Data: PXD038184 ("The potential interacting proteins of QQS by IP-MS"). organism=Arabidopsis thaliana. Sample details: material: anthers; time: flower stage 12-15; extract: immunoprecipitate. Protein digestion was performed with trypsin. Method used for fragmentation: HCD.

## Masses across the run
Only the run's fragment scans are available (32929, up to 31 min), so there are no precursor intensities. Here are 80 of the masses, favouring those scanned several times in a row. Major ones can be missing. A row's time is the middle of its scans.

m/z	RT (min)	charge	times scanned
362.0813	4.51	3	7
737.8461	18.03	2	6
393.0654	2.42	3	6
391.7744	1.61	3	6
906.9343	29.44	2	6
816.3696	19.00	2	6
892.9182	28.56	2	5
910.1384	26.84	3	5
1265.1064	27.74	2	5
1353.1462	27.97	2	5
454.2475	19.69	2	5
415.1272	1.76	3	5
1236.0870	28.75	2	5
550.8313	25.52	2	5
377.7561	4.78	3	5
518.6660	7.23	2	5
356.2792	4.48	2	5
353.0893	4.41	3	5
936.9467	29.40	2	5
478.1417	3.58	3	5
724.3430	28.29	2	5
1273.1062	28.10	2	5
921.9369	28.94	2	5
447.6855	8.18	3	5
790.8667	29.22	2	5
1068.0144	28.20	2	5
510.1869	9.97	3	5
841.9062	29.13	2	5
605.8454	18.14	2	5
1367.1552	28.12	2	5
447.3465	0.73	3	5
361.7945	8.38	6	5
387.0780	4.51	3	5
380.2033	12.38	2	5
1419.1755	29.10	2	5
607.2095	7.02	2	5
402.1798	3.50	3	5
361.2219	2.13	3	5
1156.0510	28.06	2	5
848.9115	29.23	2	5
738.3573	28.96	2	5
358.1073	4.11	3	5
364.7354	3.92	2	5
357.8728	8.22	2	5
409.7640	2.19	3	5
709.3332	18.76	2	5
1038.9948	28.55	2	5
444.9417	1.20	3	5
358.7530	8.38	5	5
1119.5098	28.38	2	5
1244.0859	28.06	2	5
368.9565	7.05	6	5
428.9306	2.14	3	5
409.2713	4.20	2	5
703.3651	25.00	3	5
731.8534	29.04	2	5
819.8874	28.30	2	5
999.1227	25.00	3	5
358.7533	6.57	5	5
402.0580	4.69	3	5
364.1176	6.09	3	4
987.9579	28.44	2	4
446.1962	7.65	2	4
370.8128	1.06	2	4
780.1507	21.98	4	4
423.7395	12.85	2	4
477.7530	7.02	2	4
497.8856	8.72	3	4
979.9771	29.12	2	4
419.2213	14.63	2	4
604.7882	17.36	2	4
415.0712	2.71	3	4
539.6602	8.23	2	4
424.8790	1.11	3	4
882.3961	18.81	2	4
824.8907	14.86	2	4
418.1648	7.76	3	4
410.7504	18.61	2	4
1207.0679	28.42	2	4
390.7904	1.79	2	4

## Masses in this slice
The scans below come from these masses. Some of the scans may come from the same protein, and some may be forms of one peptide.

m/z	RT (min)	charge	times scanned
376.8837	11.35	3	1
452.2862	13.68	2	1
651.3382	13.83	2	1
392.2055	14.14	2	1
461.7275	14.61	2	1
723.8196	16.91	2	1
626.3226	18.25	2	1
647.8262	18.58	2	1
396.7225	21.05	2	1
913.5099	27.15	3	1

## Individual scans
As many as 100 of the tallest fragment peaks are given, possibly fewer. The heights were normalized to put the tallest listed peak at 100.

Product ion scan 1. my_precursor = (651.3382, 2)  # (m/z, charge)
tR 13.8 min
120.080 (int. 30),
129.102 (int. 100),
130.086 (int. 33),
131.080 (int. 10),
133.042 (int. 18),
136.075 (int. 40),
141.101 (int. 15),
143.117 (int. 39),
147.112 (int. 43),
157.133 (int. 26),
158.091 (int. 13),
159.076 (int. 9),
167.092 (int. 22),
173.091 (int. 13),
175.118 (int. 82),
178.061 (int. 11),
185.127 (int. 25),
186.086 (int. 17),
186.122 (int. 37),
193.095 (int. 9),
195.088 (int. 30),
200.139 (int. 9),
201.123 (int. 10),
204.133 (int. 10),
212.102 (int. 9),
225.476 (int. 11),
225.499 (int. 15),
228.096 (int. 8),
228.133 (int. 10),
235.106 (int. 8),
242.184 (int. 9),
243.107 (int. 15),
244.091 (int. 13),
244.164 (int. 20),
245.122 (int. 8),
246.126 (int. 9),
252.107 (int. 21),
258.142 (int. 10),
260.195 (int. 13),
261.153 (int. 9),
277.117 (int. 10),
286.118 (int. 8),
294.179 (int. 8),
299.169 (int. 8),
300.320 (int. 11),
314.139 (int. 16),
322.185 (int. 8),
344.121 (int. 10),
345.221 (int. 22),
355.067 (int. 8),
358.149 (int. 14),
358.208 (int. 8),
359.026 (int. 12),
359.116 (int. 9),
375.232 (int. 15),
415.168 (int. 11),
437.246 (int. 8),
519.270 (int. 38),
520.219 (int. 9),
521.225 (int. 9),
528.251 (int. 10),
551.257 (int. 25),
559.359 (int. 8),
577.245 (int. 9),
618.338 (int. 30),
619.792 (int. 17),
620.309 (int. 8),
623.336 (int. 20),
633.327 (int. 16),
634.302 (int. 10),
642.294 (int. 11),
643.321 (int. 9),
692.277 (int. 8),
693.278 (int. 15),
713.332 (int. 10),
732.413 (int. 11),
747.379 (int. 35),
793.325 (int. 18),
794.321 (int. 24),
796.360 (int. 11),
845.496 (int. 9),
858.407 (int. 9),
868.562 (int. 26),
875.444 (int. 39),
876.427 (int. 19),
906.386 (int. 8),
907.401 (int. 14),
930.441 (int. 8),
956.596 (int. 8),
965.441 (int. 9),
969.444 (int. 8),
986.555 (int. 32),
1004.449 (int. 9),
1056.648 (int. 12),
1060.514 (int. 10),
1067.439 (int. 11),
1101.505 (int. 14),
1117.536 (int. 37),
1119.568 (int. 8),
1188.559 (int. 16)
Call: IAGGQQEVC(pam)GIR, 90%
Source protein: Stromal cell-derived factor 2-like protein (SDF2, Q93ZE8)
Annotation:
- y1, 175.118
- y3, 345.221
- y4, 519.270
- y5, 618.338
- y6, 747.379
- y7, 875.444
- y9, 1060.514
- y10, 1117.536
- y11, 1188.559
- b2, 185.127
- b4, 299.169
- y1-NH3, 158.091
- y7-NH3, 858.407
- a2, 157.133
- internal AGG, 186.086
- internal GGQ, 243.107

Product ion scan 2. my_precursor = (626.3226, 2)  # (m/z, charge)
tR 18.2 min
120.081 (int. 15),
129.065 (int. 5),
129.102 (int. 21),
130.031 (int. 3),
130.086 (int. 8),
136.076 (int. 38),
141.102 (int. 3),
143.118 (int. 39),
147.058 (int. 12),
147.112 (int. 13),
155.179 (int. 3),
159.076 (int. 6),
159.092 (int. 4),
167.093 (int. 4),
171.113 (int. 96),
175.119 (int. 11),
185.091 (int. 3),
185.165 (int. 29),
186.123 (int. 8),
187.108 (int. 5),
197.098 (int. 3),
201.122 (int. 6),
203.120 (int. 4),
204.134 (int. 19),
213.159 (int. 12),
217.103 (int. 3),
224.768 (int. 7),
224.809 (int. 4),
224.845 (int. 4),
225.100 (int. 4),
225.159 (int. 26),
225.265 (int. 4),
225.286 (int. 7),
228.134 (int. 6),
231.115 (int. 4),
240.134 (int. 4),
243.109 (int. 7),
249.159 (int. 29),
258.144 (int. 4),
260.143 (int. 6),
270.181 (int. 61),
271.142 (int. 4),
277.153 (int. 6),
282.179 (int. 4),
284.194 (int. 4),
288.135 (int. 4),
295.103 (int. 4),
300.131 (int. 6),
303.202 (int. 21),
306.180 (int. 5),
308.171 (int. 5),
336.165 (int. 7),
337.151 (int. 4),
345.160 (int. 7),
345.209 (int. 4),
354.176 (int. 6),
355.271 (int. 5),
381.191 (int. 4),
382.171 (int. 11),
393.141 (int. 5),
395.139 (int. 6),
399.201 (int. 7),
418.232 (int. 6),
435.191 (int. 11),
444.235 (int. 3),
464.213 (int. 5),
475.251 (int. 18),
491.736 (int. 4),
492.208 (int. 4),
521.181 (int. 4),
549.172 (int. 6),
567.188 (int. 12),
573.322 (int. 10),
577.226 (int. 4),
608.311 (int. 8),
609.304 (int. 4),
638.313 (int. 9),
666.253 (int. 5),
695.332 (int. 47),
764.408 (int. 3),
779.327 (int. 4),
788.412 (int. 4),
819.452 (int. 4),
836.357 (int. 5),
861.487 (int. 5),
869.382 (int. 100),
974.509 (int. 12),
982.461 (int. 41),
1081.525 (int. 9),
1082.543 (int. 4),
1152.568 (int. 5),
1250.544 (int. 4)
Call: VAVIC(pam)GYGDVGK, 90%
Source protein: Adenosylhomocysteinase 1 (SAHH1, O23255) (or a close relative)
Annotation:
- y1, 147.112
- y2, 204.134
- y3, 303.202
- y4, 418.232
- y5, 475.251
- y6, 638.313
- y7, 695.332
- y8, 869.382
- y8²⁺, 435.191
- y9, 982.461
- y9²⁺, 491.736
- y10, 1081.525
- y11, 1152.568
- b2, 171.113
- b3, 270.181
- y1-H2O, 129.102
- y1-NH3, 130.086
- y2-H2O, 186.123
- y2-NH3, 187.108
- a2, 143.118
- internal VI-CO, 185.165
- internal VI, 213.159
- internal IC(pam)-CO, 260.143
- internal AVI, 284.194
- internal IC(pam), 288.135
- internal IC(pam)G, 345.160
- internal GYGD, 393.141
- internal C(pam)GY, 395.139
- immonium Y, 136.076

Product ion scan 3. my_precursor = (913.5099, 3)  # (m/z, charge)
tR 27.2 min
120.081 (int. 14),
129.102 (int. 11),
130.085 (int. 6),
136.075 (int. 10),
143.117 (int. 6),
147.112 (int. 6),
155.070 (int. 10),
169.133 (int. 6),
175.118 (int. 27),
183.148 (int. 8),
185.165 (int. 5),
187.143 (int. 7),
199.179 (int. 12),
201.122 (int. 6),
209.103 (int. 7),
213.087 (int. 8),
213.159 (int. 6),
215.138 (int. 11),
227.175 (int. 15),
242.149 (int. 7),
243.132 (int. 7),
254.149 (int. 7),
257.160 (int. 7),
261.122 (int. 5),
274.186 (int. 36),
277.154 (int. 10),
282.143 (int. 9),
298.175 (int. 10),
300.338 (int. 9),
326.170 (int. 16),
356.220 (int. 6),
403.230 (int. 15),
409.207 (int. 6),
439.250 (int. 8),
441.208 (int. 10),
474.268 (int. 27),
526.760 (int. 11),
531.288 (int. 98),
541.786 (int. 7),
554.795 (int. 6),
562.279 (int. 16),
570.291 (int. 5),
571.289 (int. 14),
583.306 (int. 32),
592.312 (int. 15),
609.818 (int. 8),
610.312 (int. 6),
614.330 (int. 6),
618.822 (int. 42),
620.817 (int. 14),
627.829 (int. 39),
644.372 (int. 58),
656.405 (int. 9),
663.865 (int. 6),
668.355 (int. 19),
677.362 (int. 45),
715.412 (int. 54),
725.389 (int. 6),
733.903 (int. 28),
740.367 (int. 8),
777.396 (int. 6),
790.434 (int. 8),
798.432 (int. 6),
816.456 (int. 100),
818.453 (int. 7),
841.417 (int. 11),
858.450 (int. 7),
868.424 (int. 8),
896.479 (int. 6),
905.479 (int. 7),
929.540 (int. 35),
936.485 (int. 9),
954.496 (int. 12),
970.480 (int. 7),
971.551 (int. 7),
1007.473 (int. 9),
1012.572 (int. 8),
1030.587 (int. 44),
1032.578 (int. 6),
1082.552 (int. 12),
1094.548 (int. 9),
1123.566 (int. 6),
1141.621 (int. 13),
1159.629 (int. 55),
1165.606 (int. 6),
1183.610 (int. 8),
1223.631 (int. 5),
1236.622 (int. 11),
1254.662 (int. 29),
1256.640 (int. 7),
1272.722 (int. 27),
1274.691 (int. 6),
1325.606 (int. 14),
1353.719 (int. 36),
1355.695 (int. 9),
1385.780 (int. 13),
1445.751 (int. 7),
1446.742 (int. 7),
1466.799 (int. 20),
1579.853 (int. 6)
Call: ITGSLHMTIQTAVLIETLTALGAEVR, 99%
Source protein: Adenosylhomocysteinase 1 (SAHH1, O23255) (or a close relative)
Annotation:
- y1, 175.118
- y2, 274.186
- y3, 403.230
- y4, 474.268
- y5, 531.288
- y6, 644.372
- y7, 715.412
- y8, 816.456
- y9, 929.540
- y10, 1030.587
- y11, 1159.629
- y12, 1272.722
- y13, 1385.780
- b2, 215.138
- b7, 740.367
- b8, 841.417
- b9, 954.496
- b10, 1082.552
- b10²⁺, 541.786
- b11, 1183.610
- b11²⁺, 592.312
- b12, 1254.662
- b12²⁺, 627.829
- b13, 1353.719
- b13²⁺, 677.362
- b14, 1466.799
- b14²⁺, 733.903
- b17²⁺, 905.479
- y2-NH3, 257.160
- y11-H2O, 1141.621
- b3-H2O, 254.149
- b9-H2O, 936.485
- b11-H2O, 1165.606
- b11-H2O²⁺, 583.306
- b12-H2O, 1236.622
- b12-H2O²⁺, 618.822
- b13-H2O²⁺, 668.355
- b14-NH3²⁺, 725.389
- b17-H2O²⁺, 896.479
- a2, 187.143
- internal VL-CO, 185.165
- internal LI-CO, 199.179
- internal SL, 201.122
- internal VL, 213.159
- internal LI, 227.175
- internal IQ, 242.149
- internal IE, 243.132
- internal LIE, 356.220

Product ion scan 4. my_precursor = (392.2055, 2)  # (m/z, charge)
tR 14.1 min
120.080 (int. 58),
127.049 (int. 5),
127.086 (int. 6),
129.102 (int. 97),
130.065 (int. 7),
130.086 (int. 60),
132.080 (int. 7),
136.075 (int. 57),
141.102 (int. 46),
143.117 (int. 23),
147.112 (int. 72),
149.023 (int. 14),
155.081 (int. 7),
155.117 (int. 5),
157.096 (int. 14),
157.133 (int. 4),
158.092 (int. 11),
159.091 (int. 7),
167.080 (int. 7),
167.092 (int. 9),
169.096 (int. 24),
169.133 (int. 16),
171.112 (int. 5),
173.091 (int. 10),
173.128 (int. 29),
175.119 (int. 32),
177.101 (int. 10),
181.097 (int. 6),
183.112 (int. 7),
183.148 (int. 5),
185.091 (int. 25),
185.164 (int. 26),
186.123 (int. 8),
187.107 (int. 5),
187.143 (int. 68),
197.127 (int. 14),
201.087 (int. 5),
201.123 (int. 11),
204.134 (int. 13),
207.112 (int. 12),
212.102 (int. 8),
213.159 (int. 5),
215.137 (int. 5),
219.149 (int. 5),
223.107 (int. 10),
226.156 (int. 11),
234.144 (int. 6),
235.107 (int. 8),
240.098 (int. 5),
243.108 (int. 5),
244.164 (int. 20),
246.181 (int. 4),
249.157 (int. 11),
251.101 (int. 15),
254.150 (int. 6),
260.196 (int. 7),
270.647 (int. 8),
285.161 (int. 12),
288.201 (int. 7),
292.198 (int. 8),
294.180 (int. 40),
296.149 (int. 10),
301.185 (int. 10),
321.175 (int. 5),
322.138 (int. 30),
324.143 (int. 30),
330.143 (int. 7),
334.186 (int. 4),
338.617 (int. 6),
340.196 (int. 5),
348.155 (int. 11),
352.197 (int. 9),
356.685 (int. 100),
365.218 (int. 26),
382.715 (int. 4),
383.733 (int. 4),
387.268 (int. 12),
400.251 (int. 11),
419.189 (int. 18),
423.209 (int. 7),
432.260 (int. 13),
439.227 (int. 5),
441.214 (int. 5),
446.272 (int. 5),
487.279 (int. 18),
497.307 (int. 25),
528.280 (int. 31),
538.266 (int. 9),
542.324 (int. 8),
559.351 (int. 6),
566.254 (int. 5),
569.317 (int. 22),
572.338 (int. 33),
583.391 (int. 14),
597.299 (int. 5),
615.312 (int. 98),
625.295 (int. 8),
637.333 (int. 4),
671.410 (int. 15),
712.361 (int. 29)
Call: APSYAFK, 99%
Source protein: Mitochondrial adenine nucleotide transporter ADNT1 (ADNT1, O04619)
Annotation:
- y1, 147.112
- y2, 294.180
- y3, 365.218
- y4, 528.280
- y5, 615.312
- y6, 712.361
- y6²⁺, 356.685
- b2, 169.096
- b4, 419.189
- y1-H2O, 129.102
- y1-NH3, 130.086
- y5-H2O, 597.299
- a2, 141.102
- internal SYA, 322.138
- internal PSY-H2O, 330.143
- internal PSY, 348.155
- immonium F, 120.080
- immonium Y, 136.075

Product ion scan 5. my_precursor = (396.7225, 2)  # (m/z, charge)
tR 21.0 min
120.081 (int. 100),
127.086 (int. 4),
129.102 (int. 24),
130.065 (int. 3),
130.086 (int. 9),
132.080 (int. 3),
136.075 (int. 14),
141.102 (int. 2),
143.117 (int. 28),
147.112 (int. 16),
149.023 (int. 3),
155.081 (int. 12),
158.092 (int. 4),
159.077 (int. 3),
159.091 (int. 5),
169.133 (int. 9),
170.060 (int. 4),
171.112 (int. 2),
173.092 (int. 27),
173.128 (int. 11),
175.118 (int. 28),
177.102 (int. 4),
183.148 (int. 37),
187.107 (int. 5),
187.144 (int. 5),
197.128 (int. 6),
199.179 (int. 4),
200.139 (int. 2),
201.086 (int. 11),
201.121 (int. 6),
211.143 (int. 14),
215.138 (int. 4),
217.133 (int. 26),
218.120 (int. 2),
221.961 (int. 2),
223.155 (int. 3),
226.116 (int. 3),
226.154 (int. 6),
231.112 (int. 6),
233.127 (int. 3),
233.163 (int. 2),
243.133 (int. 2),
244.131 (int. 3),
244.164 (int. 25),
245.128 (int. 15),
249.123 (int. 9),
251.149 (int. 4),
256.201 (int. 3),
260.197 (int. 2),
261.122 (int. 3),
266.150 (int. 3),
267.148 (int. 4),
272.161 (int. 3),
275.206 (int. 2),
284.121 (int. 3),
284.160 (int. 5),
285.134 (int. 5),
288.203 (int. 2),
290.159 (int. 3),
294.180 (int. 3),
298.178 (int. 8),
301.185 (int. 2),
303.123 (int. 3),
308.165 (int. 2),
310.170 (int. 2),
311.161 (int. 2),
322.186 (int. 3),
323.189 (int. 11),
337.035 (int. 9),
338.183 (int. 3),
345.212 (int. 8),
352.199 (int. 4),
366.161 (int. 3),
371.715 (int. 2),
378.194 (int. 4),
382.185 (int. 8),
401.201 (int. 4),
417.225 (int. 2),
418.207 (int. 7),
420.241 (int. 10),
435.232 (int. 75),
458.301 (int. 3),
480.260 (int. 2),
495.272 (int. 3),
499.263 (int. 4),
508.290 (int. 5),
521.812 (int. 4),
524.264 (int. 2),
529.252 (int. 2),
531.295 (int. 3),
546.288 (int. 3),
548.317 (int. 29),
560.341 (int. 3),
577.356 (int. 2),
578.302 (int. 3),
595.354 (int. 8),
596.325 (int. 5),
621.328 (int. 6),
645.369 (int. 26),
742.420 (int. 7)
Call: no peptide assigned

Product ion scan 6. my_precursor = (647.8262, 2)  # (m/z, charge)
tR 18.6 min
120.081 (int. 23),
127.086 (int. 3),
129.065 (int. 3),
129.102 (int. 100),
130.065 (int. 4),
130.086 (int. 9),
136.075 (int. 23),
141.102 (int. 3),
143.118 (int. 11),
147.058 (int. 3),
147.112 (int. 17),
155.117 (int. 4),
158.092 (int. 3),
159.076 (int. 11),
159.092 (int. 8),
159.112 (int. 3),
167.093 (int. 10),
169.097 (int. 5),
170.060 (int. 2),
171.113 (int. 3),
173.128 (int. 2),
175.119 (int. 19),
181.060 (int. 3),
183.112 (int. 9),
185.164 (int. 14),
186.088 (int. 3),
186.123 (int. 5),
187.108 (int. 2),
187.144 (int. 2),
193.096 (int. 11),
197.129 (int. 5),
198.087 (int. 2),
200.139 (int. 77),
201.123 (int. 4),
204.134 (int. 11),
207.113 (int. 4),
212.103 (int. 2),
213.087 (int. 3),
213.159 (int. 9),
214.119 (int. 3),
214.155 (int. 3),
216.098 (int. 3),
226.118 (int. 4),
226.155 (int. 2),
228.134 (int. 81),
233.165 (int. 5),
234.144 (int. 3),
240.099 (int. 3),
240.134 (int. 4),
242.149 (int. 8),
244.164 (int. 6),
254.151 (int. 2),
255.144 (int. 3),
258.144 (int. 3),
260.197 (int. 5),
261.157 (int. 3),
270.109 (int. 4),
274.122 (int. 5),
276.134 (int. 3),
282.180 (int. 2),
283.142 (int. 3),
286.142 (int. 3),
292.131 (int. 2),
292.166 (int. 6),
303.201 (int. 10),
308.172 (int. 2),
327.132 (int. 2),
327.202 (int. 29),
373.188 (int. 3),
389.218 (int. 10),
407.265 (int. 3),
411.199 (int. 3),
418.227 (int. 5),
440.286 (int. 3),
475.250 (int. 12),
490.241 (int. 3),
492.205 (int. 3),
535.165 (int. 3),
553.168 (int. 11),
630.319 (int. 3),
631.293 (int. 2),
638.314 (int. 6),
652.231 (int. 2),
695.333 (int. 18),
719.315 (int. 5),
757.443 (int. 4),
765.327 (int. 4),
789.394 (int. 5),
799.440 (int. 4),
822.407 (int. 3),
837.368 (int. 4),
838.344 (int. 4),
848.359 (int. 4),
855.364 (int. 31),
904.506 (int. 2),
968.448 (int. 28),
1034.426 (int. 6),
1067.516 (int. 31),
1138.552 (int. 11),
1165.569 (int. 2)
Compared with scan 2, this peptide measures about 43.01 Da heavier. Shared peaks include that scan's y1, y2, y3, y4, y5, y6 and y7.
Call: (cam)-VAVIC(cam)GYGDVGK, 85%
Source protein: Adenosylhomocysteinase 1 (SAHH1, O23255) (or a close relative)
Annotation:
- y1, 147.112
- y2, 204.134
- y3, 303.201
- y4, 418.227
- y5, 475.250
- y6, 638.314
- y7, 695.333
- y8, 855.364
- y9, 968.448
- y10, 1067.516
- y11, 1138.552
- b2, 228.134
- b3, 327.202
- b4, 440.286
- y1-NH3, 130.086
- y2-H2O, 186.123
- y2-NH3, 187.108
- y8-NH3, 838.344
- a1, 129.102
- a2, 200.139
- internal AV-CO, 143.118
- internal AV, 171.113
- internal VI-CO, 185.164
- internal VI, 213.159
- internal IC(cam), 274.122
- internal VIC(cam), 373.188
- immonium Y, 136.075

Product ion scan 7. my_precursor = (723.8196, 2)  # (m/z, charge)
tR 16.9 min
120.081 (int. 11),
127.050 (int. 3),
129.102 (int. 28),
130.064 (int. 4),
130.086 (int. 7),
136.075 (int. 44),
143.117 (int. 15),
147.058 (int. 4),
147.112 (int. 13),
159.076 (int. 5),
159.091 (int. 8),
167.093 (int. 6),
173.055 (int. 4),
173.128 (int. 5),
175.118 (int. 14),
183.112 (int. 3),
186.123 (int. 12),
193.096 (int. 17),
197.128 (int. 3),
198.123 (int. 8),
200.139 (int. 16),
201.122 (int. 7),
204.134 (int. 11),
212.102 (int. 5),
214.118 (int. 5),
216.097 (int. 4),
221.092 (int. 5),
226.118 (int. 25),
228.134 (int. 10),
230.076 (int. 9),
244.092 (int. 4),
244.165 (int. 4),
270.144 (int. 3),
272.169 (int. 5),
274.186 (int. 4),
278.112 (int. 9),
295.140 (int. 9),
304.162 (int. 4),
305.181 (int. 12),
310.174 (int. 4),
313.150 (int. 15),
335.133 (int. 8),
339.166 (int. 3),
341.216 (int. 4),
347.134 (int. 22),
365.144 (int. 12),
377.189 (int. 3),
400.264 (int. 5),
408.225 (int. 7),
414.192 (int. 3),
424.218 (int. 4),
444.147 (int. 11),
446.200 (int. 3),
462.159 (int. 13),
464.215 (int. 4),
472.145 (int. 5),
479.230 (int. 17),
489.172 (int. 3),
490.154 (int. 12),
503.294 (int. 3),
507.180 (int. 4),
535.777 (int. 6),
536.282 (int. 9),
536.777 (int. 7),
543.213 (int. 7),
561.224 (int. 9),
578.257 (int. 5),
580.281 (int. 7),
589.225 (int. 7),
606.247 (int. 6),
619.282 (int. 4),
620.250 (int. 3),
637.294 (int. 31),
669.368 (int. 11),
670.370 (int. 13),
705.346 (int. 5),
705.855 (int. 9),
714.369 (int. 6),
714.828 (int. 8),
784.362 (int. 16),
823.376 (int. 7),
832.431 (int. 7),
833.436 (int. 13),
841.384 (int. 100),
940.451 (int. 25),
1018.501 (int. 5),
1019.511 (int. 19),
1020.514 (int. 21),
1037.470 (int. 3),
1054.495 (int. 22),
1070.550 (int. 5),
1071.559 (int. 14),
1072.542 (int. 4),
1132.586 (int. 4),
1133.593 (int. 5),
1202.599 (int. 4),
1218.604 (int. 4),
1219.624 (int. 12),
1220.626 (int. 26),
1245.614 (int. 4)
Call: GDGYNVGFGTC(pam)TGK, 90%
Source protein: Fumarylacetoacetase (FAH, Q8RW90)
Annotation:
- y1, 147.112
- y2, 204.134
- y3, 305.181
- y4, 479.230
- y6, 637.294
- y7, 784.362
- y8, 841.384
- y9, 940.451
- y10, 1054.495
- b2, 173.055
- b3, 230.076
- b5, 507.180
- b6, 606.247
- y1-H2O, 129.102
- y1-NH3, 130.086
- y2-H2O, 186.123
- y6-H2O, 619.282
- y8-H2O, 823.376
- y10-NH3, 1037.470
- b5-H2O, 489.172
- b5-NH3, 490.154
- b6-NH3, 589.225
- a6, 578.257
- internal VGF, 304.162
- internal GYN, 335.133
- immonium F, 120.081
- immonium Y, 136.075

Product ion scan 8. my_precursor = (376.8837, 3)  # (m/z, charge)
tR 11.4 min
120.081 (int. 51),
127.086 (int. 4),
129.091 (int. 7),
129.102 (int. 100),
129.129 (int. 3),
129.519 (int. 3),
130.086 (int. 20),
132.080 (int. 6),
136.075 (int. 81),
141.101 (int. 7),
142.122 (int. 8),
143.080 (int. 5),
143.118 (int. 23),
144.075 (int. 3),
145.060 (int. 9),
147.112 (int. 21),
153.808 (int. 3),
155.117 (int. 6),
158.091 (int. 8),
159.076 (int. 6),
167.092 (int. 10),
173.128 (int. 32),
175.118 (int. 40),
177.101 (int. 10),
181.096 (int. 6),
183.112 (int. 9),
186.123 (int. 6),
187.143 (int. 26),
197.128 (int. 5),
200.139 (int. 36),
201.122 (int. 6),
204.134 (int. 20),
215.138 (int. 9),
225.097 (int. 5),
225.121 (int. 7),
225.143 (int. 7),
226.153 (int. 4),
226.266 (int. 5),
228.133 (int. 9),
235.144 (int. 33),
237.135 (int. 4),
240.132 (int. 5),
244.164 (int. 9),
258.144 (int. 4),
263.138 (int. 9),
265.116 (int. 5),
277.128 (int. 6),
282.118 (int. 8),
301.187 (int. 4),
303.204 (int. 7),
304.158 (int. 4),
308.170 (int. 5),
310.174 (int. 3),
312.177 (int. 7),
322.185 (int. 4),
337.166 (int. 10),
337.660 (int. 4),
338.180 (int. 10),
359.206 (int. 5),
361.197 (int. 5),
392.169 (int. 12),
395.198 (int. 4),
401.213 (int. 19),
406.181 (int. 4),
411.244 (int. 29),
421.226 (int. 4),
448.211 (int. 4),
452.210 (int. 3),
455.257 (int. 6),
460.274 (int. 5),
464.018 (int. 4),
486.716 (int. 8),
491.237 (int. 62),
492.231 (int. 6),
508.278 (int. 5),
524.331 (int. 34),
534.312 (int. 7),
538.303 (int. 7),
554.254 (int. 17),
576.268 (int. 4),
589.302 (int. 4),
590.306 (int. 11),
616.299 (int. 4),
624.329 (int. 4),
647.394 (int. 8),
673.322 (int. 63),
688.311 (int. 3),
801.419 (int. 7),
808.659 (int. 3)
Call: ITIKPQTD(cam)R, 75%
Source protein: Adenosylhomocysteinase 1 (SAHH1, O23255) (or a close relative), if the peptide is right
Annotation:
- y1, 175.118
- y3, 448.211
- y4, 576.268
- y5, 673.322
- y5²⁺, 337.166
- y6, 801.419
- y6²⁺, 401.213
- y8²⁺, 508.278
- b2, 215.138
- y1-NH3, 158.091
- b2-H2O, 197.128
- a2, 187.143

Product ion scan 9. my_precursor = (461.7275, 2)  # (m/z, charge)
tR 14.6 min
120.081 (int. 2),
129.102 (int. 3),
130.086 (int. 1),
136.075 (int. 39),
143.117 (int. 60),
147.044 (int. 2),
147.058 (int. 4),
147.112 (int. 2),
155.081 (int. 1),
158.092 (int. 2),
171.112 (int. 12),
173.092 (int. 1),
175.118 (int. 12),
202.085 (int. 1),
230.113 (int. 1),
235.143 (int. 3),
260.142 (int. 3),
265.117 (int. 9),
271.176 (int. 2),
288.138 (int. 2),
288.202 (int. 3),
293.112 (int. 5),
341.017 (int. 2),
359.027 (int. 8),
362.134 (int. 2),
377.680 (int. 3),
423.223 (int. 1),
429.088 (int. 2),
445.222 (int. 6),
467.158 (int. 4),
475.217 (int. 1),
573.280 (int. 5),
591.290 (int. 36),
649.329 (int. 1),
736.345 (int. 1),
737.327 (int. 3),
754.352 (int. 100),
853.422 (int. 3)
Call: no peptide assigned

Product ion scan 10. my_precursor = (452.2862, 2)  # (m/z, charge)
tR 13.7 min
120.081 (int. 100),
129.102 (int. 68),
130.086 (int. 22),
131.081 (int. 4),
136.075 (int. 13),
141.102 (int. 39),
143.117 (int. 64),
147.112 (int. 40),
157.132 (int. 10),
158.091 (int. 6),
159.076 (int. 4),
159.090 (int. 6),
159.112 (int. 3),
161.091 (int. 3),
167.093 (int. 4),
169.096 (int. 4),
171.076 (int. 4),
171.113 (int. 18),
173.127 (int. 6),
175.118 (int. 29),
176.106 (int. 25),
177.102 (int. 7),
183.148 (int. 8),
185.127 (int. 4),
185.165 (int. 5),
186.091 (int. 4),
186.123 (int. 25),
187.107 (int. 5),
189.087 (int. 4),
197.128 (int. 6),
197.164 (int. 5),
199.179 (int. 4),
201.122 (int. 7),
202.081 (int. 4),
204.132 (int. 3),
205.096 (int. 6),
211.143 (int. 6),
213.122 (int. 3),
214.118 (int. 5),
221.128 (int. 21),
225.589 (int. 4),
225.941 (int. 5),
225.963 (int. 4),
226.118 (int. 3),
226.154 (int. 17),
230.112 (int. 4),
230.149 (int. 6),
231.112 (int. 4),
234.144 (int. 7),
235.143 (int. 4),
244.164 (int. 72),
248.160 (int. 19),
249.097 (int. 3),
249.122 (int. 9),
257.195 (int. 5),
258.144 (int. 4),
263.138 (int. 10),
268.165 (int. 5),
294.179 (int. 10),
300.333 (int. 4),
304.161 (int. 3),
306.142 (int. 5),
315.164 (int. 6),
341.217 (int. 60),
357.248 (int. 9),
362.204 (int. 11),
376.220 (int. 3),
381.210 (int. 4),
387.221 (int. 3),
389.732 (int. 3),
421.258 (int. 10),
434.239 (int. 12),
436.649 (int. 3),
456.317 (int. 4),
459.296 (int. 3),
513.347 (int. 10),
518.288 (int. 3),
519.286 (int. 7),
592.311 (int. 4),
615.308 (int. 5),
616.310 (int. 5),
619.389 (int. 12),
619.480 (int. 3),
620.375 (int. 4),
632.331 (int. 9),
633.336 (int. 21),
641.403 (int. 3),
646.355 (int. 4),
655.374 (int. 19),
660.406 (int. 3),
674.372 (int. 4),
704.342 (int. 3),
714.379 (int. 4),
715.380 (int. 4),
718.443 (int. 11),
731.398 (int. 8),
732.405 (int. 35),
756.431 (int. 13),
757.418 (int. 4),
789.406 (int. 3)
Call: (cam)-KVYVLPK, 85%
Source protein: Adenosylhomocysteinase 1 (SAHH1, O23255) (or a close relative)
Annotation:
- y1, 147.112
- y2, 244.164
- y3, 357.248
- y4, 456.317
- y6, 718.443
- b1, 186.123
- b5, 660.406
- y1-H2O, 129.102
- y1-NH3, 130.086
- y2-H2O, 226.154
- b2-NH3, 268.165
- a2, 257.195
- immonium Y, 136.075

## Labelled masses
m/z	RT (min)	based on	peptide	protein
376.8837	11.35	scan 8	ITIKPQTD(cam)R (uncertain)	SAHH1 (or a close relative), if the peptide is right
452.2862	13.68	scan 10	(cam)-KVYVLPK	SAHH1 (or a close relative)
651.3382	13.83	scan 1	IAGGQQEVC(pam)GIR	SDF2
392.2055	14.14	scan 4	APSYAFK	ADNT1
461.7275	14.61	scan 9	unknown	-
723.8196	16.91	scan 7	GDGYNVGFGTC(pam)TGK	FAH
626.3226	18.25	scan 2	VAVIC(pam)GYGDVGK	SAHH1 (or a close relative)
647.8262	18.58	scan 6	(cam)-VAVIC(cam)GYGDVGK	SAHH1 (or a close relative)
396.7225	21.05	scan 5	unknown	-
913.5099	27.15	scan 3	ITGSLHMTIQTAVLIETLTALGAEVR	SAHH1 (or a close relative)

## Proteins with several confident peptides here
- Scans 2, 3, 6 and 10: 3 peptides of Adenosylhomocysteinase 1 (SAHH1, O23255). These scans cover residues 57-82, 264-275 and 435-441 of its 485 residues. Each could also come from a close relative. Scan 8 may belong here too.